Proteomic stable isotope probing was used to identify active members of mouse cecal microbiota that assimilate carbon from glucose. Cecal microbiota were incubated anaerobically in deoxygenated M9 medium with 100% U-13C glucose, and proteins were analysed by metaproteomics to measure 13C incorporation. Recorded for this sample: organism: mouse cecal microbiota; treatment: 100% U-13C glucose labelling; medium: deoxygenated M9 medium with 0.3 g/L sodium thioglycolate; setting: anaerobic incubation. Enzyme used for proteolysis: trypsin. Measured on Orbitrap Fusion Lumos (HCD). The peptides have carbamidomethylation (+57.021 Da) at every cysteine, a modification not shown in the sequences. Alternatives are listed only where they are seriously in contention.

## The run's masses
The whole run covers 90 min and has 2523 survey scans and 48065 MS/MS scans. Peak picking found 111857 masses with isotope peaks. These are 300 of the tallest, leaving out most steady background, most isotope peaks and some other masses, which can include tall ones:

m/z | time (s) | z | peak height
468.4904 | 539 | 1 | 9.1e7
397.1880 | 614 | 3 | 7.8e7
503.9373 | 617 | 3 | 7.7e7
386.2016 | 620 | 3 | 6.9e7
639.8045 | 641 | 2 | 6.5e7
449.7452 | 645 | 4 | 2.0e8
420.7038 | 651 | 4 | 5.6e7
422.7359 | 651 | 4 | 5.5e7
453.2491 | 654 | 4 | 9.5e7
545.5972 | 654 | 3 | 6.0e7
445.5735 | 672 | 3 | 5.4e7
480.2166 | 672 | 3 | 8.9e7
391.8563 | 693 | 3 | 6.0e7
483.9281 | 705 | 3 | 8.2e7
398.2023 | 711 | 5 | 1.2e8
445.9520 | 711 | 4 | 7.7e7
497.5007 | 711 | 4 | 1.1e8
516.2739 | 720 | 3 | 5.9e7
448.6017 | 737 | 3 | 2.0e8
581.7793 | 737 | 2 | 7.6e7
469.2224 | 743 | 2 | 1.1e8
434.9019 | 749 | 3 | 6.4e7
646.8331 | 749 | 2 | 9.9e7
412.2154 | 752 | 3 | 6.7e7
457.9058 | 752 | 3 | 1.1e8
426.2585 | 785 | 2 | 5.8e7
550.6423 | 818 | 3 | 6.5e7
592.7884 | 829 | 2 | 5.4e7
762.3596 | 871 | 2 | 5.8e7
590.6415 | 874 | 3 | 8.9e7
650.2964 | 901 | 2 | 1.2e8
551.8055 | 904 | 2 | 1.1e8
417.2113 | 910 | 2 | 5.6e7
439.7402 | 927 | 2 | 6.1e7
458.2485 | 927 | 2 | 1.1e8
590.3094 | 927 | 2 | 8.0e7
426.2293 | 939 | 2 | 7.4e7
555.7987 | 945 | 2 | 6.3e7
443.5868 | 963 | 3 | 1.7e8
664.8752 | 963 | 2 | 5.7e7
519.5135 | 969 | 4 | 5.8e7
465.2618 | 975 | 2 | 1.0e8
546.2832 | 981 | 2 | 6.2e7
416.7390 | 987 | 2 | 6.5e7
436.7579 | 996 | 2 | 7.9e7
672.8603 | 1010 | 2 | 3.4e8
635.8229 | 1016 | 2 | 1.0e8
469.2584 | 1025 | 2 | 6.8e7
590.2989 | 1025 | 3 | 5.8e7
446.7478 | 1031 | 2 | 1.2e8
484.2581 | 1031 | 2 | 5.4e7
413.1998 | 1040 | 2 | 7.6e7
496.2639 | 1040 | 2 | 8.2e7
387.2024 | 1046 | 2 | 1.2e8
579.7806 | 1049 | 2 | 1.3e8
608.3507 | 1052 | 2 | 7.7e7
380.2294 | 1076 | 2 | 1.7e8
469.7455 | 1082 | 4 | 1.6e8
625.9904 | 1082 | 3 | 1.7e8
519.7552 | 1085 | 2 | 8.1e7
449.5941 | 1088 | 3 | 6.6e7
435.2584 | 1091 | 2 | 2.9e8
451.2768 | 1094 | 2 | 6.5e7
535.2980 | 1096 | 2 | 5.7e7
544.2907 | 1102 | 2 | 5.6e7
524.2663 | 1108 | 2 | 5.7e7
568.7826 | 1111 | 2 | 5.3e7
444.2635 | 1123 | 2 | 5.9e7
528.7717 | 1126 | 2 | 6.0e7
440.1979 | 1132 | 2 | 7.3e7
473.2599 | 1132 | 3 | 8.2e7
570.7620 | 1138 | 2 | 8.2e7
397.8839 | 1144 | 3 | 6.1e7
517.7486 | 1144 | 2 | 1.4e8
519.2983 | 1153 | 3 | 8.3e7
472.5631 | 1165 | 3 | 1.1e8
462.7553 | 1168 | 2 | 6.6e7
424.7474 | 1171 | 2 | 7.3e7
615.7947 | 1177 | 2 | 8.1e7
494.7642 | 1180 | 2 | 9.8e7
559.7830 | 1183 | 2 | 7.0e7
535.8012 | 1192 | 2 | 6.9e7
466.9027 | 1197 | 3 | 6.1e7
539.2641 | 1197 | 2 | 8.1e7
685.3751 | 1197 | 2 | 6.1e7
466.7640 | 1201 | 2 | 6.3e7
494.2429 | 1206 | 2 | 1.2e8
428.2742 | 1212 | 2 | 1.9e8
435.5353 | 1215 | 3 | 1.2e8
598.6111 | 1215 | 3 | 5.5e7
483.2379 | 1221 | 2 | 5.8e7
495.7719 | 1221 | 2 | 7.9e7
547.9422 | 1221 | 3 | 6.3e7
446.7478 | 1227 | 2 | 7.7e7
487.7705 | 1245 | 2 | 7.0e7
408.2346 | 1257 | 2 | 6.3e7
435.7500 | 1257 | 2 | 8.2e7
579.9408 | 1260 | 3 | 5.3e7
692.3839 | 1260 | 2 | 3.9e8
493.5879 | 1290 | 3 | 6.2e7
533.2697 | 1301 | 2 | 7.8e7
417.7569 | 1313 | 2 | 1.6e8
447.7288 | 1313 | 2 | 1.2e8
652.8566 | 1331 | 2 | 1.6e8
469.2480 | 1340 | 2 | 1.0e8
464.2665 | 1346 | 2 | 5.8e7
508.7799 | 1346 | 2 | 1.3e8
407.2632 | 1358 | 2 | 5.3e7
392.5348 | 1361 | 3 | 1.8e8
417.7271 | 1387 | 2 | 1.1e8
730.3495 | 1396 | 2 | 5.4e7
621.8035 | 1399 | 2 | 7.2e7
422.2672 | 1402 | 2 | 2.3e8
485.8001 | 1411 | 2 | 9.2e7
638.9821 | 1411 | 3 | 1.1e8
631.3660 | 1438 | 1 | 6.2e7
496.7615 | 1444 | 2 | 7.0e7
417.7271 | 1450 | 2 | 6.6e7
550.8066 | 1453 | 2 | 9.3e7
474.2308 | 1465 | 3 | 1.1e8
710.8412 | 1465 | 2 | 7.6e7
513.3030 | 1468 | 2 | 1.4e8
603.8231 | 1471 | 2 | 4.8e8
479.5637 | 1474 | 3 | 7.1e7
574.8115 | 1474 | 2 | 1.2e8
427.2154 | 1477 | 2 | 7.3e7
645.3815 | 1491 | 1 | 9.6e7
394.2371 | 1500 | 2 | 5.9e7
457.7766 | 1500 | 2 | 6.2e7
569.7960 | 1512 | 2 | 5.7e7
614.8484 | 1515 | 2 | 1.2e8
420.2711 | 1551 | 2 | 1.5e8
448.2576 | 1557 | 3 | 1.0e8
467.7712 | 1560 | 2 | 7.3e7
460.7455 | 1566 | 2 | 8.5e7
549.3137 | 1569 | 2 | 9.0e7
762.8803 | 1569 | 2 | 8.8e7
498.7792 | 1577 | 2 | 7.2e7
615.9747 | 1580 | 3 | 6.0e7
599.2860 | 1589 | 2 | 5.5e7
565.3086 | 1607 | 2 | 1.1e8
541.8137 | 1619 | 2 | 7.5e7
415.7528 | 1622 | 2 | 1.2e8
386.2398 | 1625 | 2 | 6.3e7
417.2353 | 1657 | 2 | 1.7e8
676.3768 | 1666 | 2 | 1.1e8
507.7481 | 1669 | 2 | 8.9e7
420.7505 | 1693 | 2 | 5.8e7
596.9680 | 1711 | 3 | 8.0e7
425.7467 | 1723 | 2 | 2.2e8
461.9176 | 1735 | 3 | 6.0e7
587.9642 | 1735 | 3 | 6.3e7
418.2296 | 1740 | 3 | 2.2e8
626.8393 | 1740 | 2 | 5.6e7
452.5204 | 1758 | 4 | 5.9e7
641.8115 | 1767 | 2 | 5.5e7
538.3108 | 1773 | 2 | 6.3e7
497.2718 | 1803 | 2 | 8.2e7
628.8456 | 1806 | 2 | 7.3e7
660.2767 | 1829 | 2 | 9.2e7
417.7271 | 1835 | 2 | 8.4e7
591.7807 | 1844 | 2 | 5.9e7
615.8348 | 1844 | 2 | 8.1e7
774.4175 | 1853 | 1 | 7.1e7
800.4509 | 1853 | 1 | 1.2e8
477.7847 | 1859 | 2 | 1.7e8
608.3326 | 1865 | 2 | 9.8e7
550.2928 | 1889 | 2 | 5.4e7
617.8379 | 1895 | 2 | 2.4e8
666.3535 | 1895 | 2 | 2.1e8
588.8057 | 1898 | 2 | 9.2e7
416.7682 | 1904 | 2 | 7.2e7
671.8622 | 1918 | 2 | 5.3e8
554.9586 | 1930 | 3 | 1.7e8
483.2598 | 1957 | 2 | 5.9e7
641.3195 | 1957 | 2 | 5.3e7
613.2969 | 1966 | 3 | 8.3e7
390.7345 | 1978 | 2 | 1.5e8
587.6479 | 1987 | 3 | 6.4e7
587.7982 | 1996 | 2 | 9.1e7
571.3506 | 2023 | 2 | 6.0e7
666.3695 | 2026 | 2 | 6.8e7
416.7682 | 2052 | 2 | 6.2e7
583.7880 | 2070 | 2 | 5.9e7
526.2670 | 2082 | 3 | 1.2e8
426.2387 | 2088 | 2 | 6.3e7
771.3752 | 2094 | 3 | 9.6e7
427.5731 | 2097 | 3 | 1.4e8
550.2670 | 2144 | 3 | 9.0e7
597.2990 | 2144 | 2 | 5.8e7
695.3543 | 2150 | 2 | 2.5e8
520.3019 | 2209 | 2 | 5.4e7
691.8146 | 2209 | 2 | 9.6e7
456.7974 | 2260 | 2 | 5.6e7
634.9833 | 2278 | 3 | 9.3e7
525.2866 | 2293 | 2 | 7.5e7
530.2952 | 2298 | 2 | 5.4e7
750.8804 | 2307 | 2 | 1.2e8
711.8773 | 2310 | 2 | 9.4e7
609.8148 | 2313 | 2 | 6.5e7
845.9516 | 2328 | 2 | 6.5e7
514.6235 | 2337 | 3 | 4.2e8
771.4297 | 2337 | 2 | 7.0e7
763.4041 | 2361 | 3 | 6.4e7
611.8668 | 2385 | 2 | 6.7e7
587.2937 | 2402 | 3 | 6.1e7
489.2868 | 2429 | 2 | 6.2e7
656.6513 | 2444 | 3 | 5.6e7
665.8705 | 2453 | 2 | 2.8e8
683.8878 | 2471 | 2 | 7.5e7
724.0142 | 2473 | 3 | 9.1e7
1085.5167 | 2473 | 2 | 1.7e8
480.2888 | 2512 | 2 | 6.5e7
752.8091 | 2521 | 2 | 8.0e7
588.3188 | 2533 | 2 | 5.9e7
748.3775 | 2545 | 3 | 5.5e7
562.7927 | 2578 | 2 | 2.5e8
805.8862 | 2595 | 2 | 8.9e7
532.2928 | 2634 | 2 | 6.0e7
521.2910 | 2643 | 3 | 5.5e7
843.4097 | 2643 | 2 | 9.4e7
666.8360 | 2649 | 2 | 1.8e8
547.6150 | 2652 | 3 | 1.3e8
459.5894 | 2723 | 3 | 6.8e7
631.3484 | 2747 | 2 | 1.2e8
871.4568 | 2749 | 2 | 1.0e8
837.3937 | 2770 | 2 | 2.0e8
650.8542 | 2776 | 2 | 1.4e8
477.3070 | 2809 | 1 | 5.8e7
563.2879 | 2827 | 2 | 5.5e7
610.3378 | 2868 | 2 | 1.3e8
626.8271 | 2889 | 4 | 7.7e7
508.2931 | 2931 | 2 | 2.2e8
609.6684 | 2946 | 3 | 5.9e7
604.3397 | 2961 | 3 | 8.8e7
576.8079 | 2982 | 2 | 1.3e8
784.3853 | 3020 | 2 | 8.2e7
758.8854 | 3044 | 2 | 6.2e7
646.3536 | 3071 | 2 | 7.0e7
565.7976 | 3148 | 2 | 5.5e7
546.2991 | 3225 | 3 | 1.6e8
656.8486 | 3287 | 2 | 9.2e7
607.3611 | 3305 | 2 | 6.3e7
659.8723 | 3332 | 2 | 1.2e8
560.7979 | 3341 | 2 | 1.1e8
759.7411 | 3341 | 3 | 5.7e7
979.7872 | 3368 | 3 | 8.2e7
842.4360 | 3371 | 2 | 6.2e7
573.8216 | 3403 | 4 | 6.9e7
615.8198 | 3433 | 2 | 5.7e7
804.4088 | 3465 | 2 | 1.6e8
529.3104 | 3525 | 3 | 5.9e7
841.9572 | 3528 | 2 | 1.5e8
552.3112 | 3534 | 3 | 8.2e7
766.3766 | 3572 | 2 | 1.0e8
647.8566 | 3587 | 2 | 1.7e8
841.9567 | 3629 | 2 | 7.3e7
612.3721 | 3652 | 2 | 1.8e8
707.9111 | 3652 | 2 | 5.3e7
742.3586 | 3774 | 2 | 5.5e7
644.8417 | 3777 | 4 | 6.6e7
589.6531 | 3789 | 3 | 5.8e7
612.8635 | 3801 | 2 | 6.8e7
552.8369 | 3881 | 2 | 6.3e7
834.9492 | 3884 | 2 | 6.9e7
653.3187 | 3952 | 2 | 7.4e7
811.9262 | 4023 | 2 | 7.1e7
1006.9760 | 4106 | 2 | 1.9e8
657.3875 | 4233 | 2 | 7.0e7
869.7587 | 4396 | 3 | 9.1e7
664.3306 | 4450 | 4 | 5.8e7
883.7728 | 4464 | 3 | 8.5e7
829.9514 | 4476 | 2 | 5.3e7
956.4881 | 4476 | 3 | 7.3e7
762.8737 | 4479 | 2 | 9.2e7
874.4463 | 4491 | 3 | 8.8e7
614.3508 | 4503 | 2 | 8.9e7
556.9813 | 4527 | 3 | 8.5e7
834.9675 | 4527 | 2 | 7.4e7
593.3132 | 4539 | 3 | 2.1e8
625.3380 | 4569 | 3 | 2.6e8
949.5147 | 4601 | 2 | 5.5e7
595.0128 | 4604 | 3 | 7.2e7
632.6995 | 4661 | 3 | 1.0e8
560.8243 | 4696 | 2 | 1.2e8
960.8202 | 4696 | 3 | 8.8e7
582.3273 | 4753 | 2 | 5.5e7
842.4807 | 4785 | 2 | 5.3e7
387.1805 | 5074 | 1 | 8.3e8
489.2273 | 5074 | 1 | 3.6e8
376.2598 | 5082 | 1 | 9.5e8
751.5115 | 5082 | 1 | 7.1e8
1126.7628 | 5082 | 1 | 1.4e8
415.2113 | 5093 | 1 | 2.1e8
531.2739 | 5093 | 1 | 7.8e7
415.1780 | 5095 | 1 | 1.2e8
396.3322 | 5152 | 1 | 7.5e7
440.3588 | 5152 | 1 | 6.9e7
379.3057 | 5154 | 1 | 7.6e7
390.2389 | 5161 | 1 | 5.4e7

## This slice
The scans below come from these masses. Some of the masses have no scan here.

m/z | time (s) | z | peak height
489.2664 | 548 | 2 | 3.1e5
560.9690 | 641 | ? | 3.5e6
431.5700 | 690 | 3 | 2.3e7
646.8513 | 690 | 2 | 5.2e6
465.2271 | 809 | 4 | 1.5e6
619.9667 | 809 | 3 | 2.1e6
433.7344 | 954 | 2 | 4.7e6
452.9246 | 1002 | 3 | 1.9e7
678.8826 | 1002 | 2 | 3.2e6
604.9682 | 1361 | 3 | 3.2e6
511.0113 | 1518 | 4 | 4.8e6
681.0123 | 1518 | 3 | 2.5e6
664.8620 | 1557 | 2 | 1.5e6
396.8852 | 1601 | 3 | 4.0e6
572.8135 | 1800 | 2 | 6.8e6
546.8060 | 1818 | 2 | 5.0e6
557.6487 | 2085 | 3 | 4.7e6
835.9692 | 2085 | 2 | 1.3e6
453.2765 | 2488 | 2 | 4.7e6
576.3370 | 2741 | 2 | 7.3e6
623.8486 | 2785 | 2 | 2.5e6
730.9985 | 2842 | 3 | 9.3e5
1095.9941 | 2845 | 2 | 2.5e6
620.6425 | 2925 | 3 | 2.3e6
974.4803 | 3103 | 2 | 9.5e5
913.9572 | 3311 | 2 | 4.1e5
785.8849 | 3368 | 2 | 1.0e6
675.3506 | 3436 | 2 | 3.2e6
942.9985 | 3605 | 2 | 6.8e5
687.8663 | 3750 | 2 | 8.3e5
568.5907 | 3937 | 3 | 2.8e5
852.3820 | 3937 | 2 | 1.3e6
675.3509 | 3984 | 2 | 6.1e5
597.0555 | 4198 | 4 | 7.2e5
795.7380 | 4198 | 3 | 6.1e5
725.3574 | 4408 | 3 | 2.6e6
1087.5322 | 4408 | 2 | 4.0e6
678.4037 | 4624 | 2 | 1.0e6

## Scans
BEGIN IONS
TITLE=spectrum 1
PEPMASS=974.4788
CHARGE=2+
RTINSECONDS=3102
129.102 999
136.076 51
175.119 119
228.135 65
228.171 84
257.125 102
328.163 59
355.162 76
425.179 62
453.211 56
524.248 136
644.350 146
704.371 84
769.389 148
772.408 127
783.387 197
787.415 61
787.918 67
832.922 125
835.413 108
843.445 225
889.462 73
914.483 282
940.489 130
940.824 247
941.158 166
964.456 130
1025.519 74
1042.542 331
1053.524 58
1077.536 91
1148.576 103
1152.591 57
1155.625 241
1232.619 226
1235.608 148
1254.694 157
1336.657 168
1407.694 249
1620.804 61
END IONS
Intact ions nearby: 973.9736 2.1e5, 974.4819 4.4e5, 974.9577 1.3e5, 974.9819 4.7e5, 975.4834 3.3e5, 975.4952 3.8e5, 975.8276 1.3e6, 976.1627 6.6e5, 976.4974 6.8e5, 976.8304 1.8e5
Matched peaks: 175.119 -> y1; 228.135 -> int(GVA); 257.125 -> b3; 328.163 -> b4; 425.179 -> b6-NH3; 524.248 -> b7-NH3; 704.371 -> y6; 835.413 -> y7; 964.456 -> y8; 1077.536 -> y9; 1148.576 -> y10; 1235.608 -> y11; 1336.657 -> y12; 1407.694 -> y13; 1620.804 -> y16
Best hit: AANAGGVATSALEMSQNSLR
Probability: 0.99

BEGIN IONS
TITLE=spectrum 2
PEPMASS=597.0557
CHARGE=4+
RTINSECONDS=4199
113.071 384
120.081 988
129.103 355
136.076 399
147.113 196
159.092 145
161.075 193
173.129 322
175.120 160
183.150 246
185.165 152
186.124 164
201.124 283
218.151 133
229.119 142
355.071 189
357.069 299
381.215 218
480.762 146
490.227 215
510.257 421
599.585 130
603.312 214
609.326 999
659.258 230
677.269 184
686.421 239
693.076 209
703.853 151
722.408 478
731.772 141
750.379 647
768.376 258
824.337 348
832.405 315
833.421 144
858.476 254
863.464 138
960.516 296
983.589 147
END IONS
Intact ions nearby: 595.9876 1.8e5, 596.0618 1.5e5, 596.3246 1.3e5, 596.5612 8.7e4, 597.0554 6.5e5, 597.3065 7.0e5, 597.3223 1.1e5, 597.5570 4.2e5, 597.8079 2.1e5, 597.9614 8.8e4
Matched peaks: 120.081 -> Imm-F; 129.103 -> y1-H2O; 136.076 -> Imm-Y; 147.113 -> y1; 161.075 -> a2; 186.124 -> int(GK); 201.124 -> y2-NH3; 218.151 -> y2; 229.119 -> int(VE); 381.215 -> y3; 510.257 -> y4; 609.326 -> y5; 703.853 -> b13^2+; 722.408 -> y6; 768.376 -> b14^2+; 832.405 -> b15^2+
Best hit: GMGKEFEEGKLSLEQIVEYAK
Probability: 0.90

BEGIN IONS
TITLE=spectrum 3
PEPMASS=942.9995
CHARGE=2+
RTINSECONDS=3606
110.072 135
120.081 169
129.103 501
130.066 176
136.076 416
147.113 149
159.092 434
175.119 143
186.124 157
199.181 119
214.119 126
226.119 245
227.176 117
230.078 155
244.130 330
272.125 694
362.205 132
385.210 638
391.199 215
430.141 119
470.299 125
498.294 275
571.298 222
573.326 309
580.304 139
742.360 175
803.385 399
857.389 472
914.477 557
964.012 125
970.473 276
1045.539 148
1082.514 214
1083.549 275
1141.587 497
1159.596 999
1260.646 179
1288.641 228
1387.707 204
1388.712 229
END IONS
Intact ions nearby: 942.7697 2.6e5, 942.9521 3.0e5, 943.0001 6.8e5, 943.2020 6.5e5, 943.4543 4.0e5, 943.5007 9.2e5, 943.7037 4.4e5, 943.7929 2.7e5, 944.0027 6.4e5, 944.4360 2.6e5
Matched peaks: 129.103 -> y1-H2O; 147.113 -> y1; 186.124 -> y2-H2O; 244.130 -> a3; 272.125 -> b3; 385.210 -> b4; 470.299 -> a5; 498.294 -> b5; 571.298 -> y13-H2O^2+; 580.304 -> y13^2+; 1141.587 -> y13-H2O; 1159.596 -> y13; 1288.641 -> y14; 1387.707 -> y15; 1388.712 -> y15 iso1
Best hit: DGVIIVEPGSGELASGLSGK
Probability: 0.90

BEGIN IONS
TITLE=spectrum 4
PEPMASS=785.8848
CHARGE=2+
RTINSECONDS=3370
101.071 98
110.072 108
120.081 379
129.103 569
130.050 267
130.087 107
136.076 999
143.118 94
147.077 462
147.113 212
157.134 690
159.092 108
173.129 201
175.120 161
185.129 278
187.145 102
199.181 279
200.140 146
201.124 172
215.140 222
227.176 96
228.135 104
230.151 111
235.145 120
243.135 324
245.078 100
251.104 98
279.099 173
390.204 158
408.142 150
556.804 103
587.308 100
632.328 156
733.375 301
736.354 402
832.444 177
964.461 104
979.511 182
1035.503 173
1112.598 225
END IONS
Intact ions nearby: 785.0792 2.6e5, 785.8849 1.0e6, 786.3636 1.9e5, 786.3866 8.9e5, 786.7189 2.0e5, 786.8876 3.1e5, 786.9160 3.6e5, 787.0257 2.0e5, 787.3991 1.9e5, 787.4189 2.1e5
Matched peaks: 101.071 -> Imm-Q; 120.081 -> Imm-F; 130.050 -> y1-NH3; 136.076 -> Imm-Y; 147.077 -> y1; 157.134 -> a2; 173.129 -> int(VT-CO); 185.129 -> b2; 201.124 -> int(VT); 230.151 -> int(TK); 243.135 -> y2-NH3; 245.078 -> int(DE); 251.104 -> int(YD-CO); 279.099 -> int(YD); 408.142 -> int(YDE); 632.328 -> y5; 733.375 -> y6; 832.444 -> y7; 979.511 -> y8
Best hit: AIYDEFVTKEDLQ
Probability: 0.99

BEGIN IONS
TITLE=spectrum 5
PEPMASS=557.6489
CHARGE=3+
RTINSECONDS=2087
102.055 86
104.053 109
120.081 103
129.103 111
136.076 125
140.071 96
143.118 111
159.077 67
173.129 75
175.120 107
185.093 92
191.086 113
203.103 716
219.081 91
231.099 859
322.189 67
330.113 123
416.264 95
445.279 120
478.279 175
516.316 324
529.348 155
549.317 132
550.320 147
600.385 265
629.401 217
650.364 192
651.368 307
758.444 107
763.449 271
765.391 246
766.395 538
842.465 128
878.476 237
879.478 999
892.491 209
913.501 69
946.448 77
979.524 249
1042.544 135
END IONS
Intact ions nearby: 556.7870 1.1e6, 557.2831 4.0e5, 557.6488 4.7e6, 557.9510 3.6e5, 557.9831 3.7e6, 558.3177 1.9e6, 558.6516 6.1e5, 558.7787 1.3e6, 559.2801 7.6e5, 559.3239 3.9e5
Matched peaks: 102.055 -> Imm-E; 129.103 -> y1-H2O; 445.279 -> y5; 516.316 -> y6; 629.401 -> y7; 758.444 -> y8; 842.465 -> b8; 913.501 -> b9; 1042.544 -> b10
Best hit: KVVVETADAEIAAAGVK
Probability: 0.90

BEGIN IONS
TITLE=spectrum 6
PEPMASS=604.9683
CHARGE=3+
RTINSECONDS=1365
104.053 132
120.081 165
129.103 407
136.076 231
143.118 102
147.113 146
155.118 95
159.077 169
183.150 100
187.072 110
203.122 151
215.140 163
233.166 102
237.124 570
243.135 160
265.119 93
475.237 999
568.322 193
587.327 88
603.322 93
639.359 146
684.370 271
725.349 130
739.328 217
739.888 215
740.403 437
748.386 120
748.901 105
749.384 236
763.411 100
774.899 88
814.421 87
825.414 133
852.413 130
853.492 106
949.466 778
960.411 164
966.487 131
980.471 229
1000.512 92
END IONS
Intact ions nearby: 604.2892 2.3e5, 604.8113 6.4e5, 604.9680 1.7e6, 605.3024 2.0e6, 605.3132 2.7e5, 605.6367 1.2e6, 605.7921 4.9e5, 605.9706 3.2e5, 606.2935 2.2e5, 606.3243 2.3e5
Matched peaks: no ion series assigned
Best hit: no confident match

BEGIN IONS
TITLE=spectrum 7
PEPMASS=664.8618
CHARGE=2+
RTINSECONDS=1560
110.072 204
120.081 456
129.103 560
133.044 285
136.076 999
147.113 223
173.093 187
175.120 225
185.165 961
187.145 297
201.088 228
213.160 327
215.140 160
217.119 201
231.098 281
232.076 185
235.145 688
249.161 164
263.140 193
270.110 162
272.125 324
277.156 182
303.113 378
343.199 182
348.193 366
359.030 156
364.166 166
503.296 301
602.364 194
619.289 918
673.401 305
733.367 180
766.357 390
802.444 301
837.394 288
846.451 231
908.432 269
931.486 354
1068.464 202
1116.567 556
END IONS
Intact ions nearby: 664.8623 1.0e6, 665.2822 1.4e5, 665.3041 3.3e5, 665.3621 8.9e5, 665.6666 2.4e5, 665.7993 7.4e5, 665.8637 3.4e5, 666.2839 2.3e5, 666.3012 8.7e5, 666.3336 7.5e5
Matched peaks: 175.120 -> y1; 185.165 -> a2; 213.160 -> b2; 503.296 -> y5; 602.364 -> y6; 673.401 -> y7; 802.444 -> y8; 931.486 -> y9; 1116.567 -> y11
Best hit: VIGQEEAVSAVAR
Probability: 0.99

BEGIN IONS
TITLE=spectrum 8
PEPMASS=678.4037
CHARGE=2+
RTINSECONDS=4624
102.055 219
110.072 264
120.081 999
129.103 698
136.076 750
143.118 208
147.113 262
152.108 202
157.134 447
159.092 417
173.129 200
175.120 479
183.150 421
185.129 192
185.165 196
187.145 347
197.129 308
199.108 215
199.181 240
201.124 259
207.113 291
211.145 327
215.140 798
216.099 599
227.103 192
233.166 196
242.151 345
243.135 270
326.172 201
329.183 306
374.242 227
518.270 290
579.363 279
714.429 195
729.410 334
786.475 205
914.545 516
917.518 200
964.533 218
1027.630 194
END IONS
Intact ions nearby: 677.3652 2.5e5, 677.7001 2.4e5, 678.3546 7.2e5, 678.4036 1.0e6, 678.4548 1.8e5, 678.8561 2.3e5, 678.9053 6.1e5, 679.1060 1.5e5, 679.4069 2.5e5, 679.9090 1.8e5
Matched peaks: 175.120 -> y1; 216.099 -> b2; 329.183 -> b3; 714.429 -> y6; 914.545 -> y8; 1027.630 -> y9
Best hit: TNLLSLANQILR
Probability: 0.90

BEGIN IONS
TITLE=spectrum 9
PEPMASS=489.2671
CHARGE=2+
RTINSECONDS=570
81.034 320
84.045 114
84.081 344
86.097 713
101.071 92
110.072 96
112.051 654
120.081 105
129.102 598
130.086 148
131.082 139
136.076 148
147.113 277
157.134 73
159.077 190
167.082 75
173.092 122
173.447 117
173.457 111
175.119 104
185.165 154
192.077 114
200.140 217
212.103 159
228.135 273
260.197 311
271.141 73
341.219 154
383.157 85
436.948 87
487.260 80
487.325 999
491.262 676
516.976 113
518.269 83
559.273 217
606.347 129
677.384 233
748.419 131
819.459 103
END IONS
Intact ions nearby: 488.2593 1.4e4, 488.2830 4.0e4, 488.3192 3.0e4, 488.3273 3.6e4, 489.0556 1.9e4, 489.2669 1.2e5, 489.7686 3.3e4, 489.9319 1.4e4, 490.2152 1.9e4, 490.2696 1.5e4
Matched peaks: 84.081 -> Imm-K-NH3; 129.102 -> y1-H2O; 130.086 -> y1-NH3; 131.082 -> a2; 147.113 -> y1; 159.077 -> b2; 212.103 -> b3-H2O; 606.347 -> y6; 677.384 -> y7; 748.419 -> y8; 819.459 -> y9
Best hit: ASAAATATSVK
Probability: 0.99

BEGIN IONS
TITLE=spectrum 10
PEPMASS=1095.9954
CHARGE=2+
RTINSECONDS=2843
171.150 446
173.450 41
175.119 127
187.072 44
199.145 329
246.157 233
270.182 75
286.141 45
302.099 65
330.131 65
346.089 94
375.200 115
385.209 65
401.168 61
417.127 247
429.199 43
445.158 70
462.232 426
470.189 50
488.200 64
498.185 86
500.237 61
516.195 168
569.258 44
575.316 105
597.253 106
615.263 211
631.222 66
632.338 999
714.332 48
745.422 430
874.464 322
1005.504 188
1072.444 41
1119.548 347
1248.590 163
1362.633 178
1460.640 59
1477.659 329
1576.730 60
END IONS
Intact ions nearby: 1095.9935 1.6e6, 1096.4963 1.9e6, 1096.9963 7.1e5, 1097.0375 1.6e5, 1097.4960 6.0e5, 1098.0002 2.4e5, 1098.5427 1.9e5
Matched peaks: 171.150 -> a2; 175.119 -> y1; 187.072 -> int(AD); 199.145 -> b2; 246.157 -> y2; 270.182 -> b3; 286.141 -> int(VAD); 302.099 -> int(ADD); 330.131 -> int(DDV); 346.089 -> int(DDD); 375.200 -> y3; 385.209 -> b4; 401.168 -> int(VADD); 417.127 -> int(ADDD); 445.158 -> int(DDDV); 462.232 -> y4; 500.237 -> b5; 575.316 -> y5; 597.253 -> b6-H2O; 615.263 -> b6; 632.338 -> y6; 714.332 -> b7; 745.422 -> y7; 874.464 -> y8; 1005.504 -> y9; 1072.444 -> b10; 1119.548 -> y10; 1248.590 -> y11; 1362.633 -> y12; 1460.640 -> y13-NH3; 1477.659 -> y13; 1576.730 -> y14
Best hit: VVADDDVDNENMEIGLSEAR
Probability: 0.99

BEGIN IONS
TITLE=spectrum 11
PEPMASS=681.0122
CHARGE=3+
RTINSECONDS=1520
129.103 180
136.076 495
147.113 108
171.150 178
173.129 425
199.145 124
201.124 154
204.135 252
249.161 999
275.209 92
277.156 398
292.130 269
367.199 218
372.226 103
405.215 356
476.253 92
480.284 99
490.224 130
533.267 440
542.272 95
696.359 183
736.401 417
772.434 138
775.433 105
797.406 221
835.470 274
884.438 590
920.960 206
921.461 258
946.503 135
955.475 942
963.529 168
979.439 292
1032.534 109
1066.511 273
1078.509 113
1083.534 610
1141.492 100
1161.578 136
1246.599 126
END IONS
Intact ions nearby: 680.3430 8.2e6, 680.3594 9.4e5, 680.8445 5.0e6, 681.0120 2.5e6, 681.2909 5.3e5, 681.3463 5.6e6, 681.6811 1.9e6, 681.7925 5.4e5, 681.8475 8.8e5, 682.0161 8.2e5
Matched peaks: 129.103 -> y1-H2O; 136.076 -> Imm-Y; 147.113 -> y1; 173.129 -> a2; 201.124 -> b2; 275.209 -> y2; 490.224 -> b9^2+; 736.401 -> y6; 835.470 -> y7; 920.960 -> y16^2+; 921.461 -> y16^2+ iso1; 946.503 -> y8-NH3; 963.529 -> y8; 979.439 -> b9; 1078.509 -> b10
Best hit: TVDKDGYEAVQVGFQEKK
Probability: 0.90
Probable co-eluting peptide: IYQASTSELYGK, 2+, precursor 680.34. Ions: 204.135 -> y2; 277.156 -> b2; 367.199 -> y3; 405.215 -> b3; 476.253 -> b4; 480.284 -> y4; 696.359 -> y6; 797.406 -> y7; 884.438 -> y8; 955.475 -> y9; 1083.534 -> y10; 1246.599 -> y11

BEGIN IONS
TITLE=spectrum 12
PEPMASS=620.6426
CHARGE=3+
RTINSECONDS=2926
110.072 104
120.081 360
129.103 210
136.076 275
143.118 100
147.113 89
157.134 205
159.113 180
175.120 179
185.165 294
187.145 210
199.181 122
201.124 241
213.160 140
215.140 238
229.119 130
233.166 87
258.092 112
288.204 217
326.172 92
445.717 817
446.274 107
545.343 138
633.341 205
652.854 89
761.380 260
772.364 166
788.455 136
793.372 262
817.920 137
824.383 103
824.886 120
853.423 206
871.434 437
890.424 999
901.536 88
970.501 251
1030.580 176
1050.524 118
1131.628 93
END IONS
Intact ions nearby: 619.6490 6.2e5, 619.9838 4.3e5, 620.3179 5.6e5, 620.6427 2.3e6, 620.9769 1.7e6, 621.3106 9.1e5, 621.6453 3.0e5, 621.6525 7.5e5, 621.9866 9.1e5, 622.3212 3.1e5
Matched peaks: 110.072 -> Imm-H; 136.076 -> Imm-Y; 157.134 -> a2; 175.120 -> y1; 185.165 -> int(VI-CO); 201.124 -> int(TV); 213.160 -> int(VI); 258.092 -> int(PC); 288.204 -> y2; 445.717 -> y7^2+; 633.341 -> y5; 772.364 -> b7; 793.372 -> y6; 853.423 -> b8-H2O; 871.434 -> b8; 890.424 -> y7; 970.501 -> b9
Best hit: AIAYHDTVVPCMDVIR
Probability: 0.90

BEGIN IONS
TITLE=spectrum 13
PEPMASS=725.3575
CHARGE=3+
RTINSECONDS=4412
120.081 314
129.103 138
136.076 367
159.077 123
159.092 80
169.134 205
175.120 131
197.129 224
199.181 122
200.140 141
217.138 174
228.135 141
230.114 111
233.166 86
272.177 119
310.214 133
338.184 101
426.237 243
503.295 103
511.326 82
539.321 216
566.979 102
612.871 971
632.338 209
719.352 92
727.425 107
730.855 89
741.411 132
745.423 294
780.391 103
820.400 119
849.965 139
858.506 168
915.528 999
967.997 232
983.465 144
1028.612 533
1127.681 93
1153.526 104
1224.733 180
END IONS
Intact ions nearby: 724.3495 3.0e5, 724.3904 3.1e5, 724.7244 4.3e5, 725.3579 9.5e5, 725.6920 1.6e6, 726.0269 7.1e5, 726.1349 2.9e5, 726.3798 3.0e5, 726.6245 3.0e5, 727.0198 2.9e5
Matched peaks: 136.076 -> Imm-Y; 175.120 -> y1; 719.352 -> y6; 820.400 -> y7; 983.465 -> y8
Best hit: LGAYDIAPGYGIYTDMNAIR
Probability: 0.55
Lower-ranked matches: LGAYDIAPGYGLYTDMNAIR (confidence 0.05)

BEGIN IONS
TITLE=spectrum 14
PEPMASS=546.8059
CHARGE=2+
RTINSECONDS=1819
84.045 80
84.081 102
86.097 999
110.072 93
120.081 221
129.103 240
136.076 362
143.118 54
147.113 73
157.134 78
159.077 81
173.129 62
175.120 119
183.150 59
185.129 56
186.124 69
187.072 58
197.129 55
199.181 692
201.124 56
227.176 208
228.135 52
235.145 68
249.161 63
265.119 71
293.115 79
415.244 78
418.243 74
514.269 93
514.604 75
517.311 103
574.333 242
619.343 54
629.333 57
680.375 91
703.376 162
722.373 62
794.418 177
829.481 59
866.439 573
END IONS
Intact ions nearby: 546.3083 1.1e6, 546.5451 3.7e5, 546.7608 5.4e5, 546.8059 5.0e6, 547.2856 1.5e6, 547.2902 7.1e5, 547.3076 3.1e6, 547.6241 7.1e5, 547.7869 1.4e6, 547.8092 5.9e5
Matched peaks: 84.045 -> Imm-E-H2O; 86.097 -> Imm-L/I; 136.076 -> Imm-Y; 157.134 -> int(AL-CO); 159.077 -> int(SA); 175.120 -> y1; 185.129 -> int(AL); 199.181 -> a2; 227.176 -> b2; 265.119 -> int(YE-CO); 293.115 -> int(YE); 574.333 -> y5; 703.376 -> y6; 866.439 -> y7
Best hit: LIYESALQR
Probability: 0.99

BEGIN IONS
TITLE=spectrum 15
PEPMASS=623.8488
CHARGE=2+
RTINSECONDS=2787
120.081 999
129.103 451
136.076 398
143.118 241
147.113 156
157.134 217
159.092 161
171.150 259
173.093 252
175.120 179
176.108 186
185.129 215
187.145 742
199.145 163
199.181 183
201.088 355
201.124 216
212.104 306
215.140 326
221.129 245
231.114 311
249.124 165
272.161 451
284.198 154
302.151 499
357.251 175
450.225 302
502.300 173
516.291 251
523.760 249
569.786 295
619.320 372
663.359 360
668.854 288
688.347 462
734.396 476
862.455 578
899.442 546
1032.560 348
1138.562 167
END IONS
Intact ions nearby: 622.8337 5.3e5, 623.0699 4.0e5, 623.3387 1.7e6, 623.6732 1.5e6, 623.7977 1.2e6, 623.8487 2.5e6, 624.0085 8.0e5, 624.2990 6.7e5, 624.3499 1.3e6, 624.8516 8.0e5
Matched peaks: 120.081 -> Imm-F; 175.120 -> y1; 187.145 -> a2; 215.140 -> b2; 272.161 -> b3; 284.198 -> int(LGI); 516.291 -> y5; 663.359 -> y6; 734.396 -> y7; 862.455 -> y8; 1032.560 -> y10
Best hit: TLGIQAFGQVGR
Probability: 0.99

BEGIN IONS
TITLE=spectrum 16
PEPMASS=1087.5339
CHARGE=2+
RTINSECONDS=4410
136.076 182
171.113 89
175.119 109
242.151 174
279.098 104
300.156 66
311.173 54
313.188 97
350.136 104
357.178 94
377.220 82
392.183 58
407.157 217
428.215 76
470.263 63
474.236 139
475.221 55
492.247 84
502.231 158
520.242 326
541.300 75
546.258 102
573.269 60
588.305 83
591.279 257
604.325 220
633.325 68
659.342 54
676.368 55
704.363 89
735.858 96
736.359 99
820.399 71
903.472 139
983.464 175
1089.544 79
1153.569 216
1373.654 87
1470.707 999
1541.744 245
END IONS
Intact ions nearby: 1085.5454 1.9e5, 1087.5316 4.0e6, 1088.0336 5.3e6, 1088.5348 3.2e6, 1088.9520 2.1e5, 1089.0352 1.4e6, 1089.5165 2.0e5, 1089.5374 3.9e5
Matched peaks: 136.076 -> Imm-Y; 171.113 -> b2; 175.119 -> y1; 242.151 -> b3; 279.098 -> int(YD); 300.156 -> int(DIA); 350.136 -> int(AYD); 392.183 -> int(YDI); 407.157 -> int(GAYD); 492.247 -> a5; 502.231 -> b5-H2O; 520.242 -> b5; 604.325 -> y5; 633.325 -> b6; 676.368 -> a7; 704.363 -> b7; 735.858 -> y13^2+; 736.359 -> y13^2+ iso1; 820.399 -> y7; 983.464 -> y8; 1153.569 -> y10; 1373.654 -> y12; 1470.707 -> y13; 1541.744 -> y14
Best hit: LGAYDIAPGYGIYTDMNAIR
Probability: 0.90
Lower-ranked matches: LGAYDIAPGYGLYTDMNAIR (confidence 0.10)

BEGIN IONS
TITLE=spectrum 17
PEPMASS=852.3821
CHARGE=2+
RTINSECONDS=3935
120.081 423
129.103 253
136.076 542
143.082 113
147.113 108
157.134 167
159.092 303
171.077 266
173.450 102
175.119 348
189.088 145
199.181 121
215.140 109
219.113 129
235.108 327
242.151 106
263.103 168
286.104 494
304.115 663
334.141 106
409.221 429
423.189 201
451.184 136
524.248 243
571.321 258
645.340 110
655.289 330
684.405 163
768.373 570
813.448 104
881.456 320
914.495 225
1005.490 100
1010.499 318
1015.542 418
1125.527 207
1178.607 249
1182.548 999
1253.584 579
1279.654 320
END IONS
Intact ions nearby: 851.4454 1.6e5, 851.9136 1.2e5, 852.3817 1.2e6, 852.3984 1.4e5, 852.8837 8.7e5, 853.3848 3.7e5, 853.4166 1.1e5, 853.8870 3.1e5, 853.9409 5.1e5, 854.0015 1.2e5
Matched peaks: 120.081 -> Imm-F; 136.076 -> Imm-Y; 171.077 -> b2-H2O; 175.119 -> y1; 189.088 -> b2; 219.113 -> int(FA); 235.108 -> int(AY); 263.103 -> int(DF); 286.104 -> b3-H2O; 304.115 -> b3; 334.141 -> int(DFA); 409.221 -> y3; 423.189 -> a4; 451.184 -> b4; 524.248 -> y4; 655.289 -> y5; 768.373 -> y6; 881.456 -> y7; 1010.499 -> y8; 1125.527 -> y9; 1182.548 -> y10; 1253.584 -> y11
Best hit: STDFAGDEILMDAYR
Probability: 0.99

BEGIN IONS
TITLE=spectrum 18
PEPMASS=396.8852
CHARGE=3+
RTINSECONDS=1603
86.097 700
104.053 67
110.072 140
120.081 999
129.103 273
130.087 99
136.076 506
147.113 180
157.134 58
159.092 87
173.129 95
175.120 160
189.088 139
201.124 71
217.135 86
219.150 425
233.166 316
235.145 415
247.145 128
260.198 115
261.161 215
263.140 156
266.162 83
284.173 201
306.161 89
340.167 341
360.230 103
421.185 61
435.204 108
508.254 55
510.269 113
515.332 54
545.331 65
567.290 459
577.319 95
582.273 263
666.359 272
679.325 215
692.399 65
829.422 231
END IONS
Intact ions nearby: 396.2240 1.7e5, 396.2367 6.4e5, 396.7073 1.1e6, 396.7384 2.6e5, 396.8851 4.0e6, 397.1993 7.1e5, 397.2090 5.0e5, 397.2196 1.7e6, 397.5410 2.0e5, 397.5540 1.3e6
Matched peaks: no ion series assigned
Best hit: no confident match

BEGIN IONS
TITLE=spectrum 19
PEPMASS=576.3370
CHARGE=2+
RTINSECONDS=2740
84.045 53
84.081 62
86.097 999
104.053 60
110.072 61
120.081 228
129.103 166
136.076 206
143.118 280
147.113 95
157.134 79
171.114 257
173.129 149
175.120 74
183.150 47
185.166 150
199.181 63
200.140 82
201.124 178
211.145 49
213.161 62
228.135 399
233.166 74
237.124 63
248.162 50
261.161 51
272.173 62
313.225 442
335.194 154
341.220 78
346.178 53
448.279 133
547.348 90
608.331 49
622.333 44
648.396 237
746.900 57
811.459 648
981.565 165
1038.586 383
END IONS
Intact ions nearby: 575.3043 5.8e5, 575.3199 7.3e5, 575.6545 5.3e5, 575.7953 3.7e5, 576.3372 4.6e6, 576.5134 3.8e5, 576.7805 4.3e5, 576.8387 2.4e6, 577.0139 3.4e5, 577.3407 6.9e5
Matched peaks: 84.081 -> Imm-K-NH3; 86.097 -> Imm-L/I; 129.103 -> y1-H2O; 136.076 -> Imm-Y; 143.118 -> a2; 147.113 -> y1; 171.114 -> b2; 173.129 -> int(TV-CO); 185.166 -> int(VL-CO); 200.140 -> a3; 201.124 -> int(TV); 213.161 -> int(VL); 228.135 -> b3; 248.162 -> y2; 313.225 -> a4; 335.194 -> y3; 341.220 -> b4; 448.279 -> y4; 547.348 -> y5; 648.396 -> y6; 811.459 -> y7; 981.565 -> y9; 1038.586 -> y10
Best hit: IGGIYTVLSTK
Probability: 0.99

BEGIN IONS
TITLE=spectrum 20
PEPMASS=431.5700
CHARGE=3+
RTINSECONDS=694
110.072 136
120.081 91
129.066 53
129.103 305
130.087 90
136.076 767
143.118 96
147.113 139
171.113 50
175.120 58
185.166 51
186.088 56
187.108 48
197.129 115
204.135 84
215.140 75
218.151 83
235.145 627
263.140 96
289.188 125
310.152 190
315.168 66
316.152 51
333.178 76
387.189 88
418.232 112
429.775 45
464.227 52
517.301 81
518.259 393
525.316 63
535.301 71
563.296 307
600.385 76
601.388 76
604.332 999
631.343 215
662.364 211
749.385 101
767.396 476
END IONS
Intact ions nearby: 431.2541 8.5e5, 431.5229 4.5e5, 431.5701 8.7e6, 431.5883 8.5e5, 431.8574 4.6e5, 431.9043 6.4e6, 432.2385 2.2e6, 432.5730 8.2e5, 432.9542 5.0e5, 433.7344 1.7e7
Matched peaks: 110.072 -> Imm-H; 129.103 -> y1-H2O; 130.087 -> y1-NH3; 147.113 -> y1; 187.108 -> y2-NH3; 204.135 -> y2; 310.152 -> b3; 315.168 -> y3-H2O; 316.152 -> y3-NH3; 333.178 -> y3; 464.227 -> b5; 518.259 -> y5; 535.301 -> a6; 563.296 -> b6; 631.343 -> y6; 662.364 -> b7
Best hit: TAHPGVVIGQEGK
Probability: 0.99

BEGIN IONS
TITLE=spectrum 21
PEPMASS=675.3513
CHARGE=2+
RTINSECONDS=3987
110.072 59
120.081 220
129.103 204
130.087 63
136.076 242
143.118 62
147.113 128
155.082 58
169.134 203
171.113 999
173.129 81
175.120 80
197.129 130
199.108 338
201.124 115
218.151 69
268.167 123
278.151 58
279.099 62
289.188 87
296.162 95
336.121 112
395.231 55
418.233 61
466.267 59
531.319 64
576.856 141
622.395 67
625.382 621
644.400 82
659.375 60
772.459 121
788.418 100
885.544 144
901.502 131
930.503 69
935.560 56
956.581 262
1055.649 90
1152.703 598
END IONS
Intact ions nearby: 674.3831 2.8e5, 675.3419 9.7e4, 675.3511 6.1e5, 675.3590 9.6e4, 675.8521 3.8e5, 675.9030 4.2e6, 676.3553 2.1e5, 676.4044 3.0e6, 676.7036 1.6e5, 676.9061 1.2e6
Matched peaks: 136.076 -> Imm-Y; 175.120 -> y1; 659.375 -> y5; 788.418 -> y6; 901.502 -> y7
Best hit: YEGVLEIEELR
Probability: 0.90

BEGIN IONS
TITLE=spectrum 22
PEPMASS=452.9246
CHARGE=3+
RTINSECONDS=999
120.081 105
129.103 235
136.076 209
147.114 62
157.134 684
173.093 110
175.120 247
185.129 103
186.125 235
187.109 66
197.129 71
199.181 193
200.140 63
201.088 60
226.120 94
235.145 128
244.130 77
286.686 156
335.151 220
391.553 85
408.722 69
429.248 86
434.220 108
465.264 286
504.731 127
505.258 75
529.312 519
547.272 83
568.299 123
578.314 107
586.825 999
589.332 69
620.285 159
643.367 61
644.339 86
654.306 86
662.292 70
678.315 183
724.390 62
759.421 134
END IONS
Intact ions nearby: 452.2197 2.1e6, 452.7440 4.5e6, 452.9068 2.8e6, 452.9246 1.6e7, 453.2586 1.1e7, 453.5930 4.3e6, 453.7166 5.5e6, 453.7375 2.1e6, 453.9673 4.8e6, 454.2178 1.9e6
Matched peaks: 157.134 -> a2; 175.120 -> y1; 185.129 -> b2; 244.130 -> int(DK); 286.686 -> y4^2+; 391.553 -> y9^3+; 408.722 -> y6^2+; 429.248 -> y10^3+; 465.264 -> y7^2+; 529.312 -> y8^2+; 578.314 -> y9-NH3^2+; 586.825 -> y9^2+; 643.367 -> y10^2+
Best hit: AIDKLEDQIRR
Probability: 0.99

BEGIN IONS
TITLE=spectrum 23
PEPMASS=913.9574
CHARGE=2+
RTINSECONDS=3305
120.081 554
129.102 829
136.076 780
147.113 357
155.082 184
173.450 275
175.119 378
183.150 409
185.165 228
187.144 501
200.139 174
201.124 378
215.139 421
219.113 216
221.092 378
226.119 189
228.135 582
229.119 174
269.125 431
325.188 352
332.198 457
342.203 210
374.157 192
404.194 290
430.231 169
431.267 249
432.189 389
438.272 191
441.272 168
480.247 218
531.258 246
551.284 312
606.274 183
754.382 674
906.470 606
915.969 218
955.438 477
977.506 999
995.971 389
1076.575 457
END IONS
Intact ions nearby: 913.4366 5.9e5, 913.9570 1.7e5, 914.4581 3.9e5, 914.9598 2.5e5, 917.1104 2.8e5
Matched peaks: 120.081 -> Imm-F; 129.102 -> y1-H2O; 136.076 -> Imm-Y; 147.113 -> y1; 221.092 -> b2; 269.125 -> int(PGN); 432.189 -> int(PGNY); 480.247 -> y4; 531.258 -> int(PGNYV); 551.284 -> y5; 754.382 -> y15^2+; 906.470 -> y9; 977.506 -> y10; 1076.575 -> y11
Best hit: YGVPGNYVAGANIAGFEK
Probability: 0.90
Probable co-eluting peptide: LNPIPAEDEQNEDDTVSYVEDASGK, 3+, precursor 912.41. Ions: 228.135 -> b2; 325.188 -> b3; 438.272 -> b4; 606.274 -> y6; 955.438 -> y9

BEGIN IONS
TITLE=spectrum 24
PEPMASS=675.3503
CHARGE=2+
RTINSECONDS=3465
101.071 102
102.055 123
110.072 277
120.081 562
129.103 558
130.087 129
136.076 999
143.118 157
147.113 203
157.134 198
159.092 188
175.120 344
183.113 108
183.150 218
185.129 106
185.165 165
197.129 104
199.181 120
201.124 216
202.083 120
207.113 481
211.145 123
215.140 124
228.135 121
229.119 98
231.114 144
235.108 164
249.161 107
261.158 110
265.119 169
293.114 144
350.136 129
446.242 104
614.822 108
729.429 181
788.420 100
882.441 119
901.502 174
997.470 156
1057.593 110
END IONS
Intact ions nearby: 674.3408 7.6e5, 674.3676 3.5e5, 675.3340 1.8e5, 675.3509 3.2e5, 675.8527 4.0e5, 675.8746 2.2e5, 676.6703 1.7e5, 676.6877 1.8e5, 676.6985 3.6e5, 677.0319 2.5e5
Same precursor as scan 21, but 9 min earlier. Recurring here: scan 21's y1, y6 and y7.
Matched peaks: 102.055 -> Imm-E; 136.076 -> Imm-Y; 175.120 -> y1; 265.119 -> a2; 293.114 -> b2; 350.136 -> b3; 788.420 -> y6; 901.502 -> y7; 1057.593 -> y9
Best hit: YEGVLEIEELR
Probability: 0.99

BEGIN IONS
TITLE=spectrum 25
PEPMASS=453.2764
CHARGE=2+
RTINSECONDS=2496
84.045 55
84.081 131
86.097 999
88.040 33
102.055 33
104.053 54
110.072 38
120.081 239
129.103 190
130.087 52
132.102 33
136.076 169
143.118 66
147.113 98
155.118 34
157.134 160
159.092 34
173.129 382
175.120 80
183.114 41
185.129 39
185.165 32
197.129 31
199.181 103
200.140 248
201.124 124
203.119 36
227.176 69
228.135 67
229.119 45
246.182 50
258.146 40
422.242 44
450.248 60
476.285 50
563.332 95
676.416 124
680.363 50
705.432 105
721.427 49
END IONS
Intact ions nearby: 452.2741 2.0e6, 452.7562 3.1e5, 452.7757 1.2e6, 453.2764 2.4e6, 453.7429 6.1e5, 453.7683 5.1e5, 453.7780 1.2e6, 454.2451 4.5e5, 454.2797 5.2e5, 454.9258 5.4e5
Matched peaks: no ion series assigned
Best hit: no peptide assigned

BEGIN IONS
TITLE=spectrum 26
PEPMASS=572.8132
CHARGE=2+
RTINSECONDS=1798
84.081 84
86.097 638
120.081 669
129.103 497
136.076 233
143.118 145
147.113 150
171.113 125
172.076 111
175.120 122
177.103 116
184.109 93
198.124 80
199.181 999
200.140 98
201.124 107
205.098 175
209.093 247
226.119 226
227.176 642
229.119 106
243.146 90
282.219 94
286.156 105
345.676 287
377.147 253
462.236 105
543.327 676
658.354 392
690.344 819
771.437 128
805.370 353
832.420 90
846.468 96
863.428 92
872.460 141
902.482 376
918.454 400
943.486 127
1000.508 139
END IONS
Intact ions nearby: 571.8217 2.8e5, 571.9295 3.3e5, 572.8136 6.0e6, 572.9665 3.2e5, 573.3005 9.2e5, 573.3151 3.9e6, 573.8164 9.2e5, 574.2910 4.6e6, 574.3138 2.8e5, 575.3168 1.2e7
Matched peaks: 86.097 -> Imm-L/I; 175.120 -> y1; 199.181 -> a2; 201.124 -> int(ID-CO); 227.176 -> b2; 229.119 -> int(ID); 345.676 -> y6^2+; 690.344 -> y6; 805.370 -> y7; 918.454 -> y8
Best hit: LLIDPETTSR
Probability: 0.80

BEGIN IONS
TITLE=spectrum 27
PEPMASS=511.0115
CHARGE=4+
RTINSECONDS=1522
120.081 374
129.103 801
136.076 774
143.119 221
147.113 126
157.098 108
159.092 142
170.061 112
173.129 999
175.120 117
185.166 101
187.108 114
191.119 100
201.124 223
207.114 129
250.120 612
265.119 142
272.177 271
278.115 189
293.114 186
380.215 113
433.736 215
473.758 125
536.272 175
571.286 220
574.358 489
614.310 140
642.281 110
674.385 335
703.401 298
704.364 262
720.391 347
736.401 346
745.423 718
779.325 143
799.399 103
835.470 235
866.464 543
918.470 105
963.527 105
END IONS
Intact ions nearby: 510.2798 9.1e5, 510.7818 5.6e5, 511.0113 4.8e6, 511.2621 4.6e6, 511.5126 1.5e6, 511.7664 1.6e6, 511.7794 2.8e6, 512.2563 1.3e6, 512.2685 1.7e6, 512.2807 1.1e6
The same neutral mass as scan 11, at another charge and at about the same time. Recurring here: scan 11's b2, y1, y6, y7 and y8.
Matched peaks: 120.081 -> Imm-F; 129.103 -> y1-H2O; 136.076 -> Imm-Y; 147.113 -> y1; 173.129 -> a2; 201.124 -> b2; 473.758 -> y8-NH3^2+; 614.310 -> y16^3+; 704.364 -> y12-H2O^2+; 736.401 -> y6; 799.399 -> y14^2+; 835.470 -> y7; 963.527 -> y8
Best hit: TVDKDGYEAVQVGFQEKK
Probability: 0.90

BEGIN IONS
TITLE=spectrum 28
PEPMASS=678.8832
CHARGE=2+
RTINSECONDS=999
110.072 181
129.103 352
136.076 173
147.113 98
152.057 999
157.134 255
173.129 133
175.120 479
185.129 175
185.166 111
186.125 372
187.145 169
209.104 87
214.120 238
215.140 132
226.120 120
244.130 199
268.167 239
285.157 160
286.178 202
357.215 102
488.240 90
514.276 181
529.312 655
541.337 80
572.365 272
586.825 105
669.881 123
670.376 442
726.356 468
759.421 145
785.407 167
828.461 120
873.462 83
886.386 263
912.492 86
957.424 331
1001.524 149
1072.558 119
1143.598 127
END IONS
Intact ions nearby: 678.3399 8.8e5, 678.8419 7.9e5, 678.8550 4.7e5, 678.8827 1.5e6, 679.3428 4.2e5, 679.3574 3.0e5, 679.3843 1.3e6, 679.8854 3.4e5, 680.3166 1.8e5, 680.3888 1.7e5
The same neutral mass as scan 22, in a different charge state and at about the same time. The peaks in common include that scan's b2, y1, y8^2+ and y9^2+.
Matched peaks: 157.134 -> a2; 175.120 -> y1; 185.129 -> b2; 357.215 -> int(IDK); 529.312 -> y8^2+; 541.337 -> b5; 572.365 -> y4; 586.825 -> y9^2+; 669.881 -> prec-H2O^2+; 670.376 -> b6; 785.407 -> b7; 912.492 -> y7-NH3
Best hit: AIDKLEDQIRR
Probability: 0.99

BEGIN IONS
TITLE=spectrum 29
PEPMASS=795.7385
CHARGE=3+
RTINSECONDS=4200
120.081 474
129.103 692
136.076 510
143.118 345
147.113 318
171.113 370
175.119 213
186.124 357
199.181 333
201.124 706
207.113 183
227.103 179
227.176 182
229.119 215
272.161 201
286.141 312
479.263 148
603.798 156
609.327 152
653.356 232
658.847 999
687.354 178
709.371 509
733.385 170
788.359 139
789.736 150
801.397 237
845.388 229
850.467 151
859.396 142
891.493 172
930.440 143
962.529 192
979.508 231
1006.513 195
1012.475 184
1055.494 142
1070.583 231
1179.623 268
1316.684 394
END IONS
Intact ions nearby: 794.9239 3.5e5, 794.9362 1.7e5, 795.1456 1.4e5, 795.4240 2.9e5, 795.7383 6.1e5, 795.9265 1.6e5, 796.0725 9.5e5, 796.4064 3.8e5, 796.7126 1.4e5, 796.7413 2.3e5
Matched peaks: 120.081 -> Imm-F; 129.103 -> y1-H2O; 136.076 -> Imm-Y; 147.113 -> y1; 201.124 -> y2-NH3; 603.798 -> b11^2+; 609.327 -> y5; 789.736 -> prec-H2O^3+; 850.467 -> y7; 979.508 -> y8; 1006.513 -> y17^2+; 1070.583 -> y18^2+; 1179.623 -> y10
Best hit: GMGKEFEEGKLSLEQIVEYAK
Probability: 0.90

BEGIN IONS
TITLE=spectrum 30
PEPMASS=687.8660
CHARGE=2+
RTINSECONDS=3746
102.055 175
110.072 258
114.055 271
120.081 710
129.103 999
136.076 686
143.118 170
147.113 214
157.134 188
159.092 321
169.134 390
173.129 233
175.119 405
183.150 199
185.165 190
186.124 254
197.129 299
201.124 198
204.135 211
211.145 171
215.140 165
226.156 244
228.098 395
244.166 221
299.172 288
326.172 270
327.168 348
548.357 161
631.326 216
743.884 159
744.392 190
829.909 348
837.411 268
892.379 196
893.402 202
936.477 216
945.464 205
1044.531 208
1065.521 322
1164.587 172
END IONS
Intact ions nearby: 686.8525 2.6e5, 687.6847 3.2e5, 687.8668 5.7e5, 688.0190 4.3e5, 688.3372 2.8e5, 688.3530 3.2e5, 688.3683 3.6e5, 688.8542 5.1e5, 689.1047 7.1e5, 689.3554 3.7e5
Matched peaks: 102.055 -> Imm-E; 120.081 -> Imm-F; 175.119 -> y1; 183.150 -> a2; 211.145 -> b2; 326.172 -> int(PVE); 631.326 -> y11^2+; 837.411 -> y7; 936.477 -> y8; 1065.521 -> y9; 1164.587 -> y10
Best hit: IPVEVDLASEFR
Probability: 0.99

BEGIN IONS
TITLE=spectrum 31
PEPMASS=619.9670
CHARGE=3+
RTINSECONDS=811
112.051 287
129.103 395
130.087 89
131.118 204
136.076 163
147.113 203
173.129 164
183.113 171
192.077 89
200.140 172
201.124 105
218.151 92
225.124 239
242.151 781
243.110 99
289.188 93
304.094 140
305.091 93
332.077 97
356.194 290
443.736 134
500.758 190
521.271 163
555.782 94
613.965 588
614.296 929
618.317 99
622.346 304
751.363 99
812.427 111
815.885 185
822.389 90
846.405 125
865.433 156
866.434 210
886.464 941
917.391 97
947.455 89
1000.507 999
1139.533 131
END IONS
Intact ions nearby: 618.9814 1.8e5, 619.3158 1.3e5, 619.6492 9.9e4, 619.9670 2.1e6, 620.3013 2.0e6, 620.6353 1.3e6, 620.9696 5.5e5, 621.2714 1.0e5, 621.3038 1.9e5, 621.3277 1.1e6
Matched peaks: 129.103 -> y1-H2O; 130.087 -> y1-NH3; 136.076 -> Imm-Y; 147.113 -> y1; 200.140 -> a2; 201.124 -> y2-NH3; 218.151 -> y2; 613.965 -> prec-H2O^3+; 614.296 -> prec-NH3^3+; 751.363 -> y12^2+; 815.885 -> y13^2+; 917.391 -> y7
Best hit: QVEDVNKKYEDEYAK
Probability: 0.90

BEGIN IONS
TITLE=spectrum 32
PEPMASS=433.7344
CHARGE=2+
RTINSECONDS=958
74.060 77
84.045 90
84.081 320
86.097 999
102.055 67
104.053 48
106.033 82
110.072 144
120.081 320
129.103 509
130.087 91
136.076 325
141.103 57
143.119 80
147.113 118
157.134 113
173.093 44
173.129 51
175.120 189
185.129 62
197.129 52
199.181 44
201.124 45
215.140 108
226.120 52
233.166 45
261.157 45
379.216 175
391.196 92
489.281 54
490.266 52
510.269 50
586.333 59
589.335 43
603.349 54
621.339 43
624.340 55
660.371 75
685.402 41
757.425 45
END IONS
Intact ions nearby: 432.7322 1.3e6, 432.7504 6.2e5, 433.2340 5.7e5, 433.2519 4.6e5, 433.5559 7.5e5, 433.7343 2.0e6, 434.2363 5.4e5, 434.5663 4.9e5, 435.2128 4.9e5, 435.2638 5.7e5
Matched peaks: 84.045 -> Imm-E-H2O; 84.081 -> Imm-K-NH3; 86.097 -> Imm-L/I; 102.055 -> Imm-E; 129.103 -> y1-H2O; 130.087 -> y1-NH3; 136.076 -> Imm-Y; 147.113 -> y1; 215.140 -> a2; 261.157 -> y2; 624.340 -> y5
Best hit: LEYSINK
Probability: 0.40

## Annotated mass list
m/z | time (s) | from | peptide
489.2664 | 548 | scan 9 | ASAAATATSVK
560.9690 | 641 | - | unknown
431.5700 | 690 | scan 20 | TAHPGVVIGQEGK
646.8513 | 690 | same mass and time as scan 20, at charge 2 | TAHPGVVIGQEGK
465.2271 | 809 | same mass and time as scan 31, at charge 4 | QVEDVNKKYEDEYAK
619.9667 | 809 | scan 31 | QVEDVNKKYEDEYAK
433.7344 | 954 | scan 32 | LEYSINK (only a guess)
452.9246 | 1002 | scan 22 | AIDKLEDQIRR
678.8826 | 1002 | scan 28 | AIDKLEDQIRR
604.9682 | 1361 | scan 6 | unknown
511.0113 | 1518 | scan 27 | TVDKDGYEAVQVGFQEKK
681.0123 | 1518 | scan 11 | TVDKDGYEAVQVGFQEKK
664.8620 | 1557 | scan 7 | VIGQEEAVSAVAR
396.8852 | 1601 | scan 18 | unknown
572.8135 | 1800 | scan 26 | LLIDPETTSR (uncertain)
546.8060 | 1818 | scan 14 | LIYESALQR
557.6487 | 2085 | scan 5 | KVVVETADAEIAAAGVK
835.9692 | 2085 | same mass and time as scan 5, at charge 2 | KVVVETADAEIAAAGVK
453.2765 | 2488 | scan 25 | unknown
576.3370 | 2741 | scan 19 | IGGIYTVLSTK
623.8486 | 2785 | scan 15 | TLGIQAFGQVGR
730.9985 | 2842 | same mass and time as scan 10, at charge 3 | VVADDDVDNENMEIGLSEAR
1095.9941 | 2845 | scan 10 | VVADDDVDNENMEIGLSEAR
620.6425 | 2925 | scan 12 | AIAYHDTVVPCMDVIR
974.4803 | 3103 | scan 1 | AANAGGVATSALEMSQNSLR
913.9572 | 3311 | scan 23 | YGVPGNYVAGANIAGFEK
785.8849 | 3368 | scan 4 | AIYDEFVTKEDLQ
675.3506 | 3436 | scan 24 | YEGVLEIEELR
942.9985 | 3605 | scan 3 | DGVIIVEPGSGELASGLSGK
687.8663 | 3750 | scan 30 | IPVEVDLASEFR
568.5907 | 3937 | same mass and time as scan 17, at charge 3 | STDFAGDEILMDAYR
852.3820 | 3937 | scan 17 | STDFAGDEILMDAYR
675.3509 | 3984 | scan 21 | YEGVLEIEELR
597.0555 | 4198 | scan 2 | GMGKEFEEGKLSLEQIVEYAK
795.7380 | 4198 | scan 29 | GMGKEFEEGKLSLEQIVEYAK
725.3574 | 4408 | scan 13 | LGAYDIAPGYGIYTDMNAIR (uncertain)
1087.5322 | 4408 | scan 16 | LGAYDIAPGYGIYTDMNAIR
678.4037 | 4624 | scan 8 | TNLLSLANQILR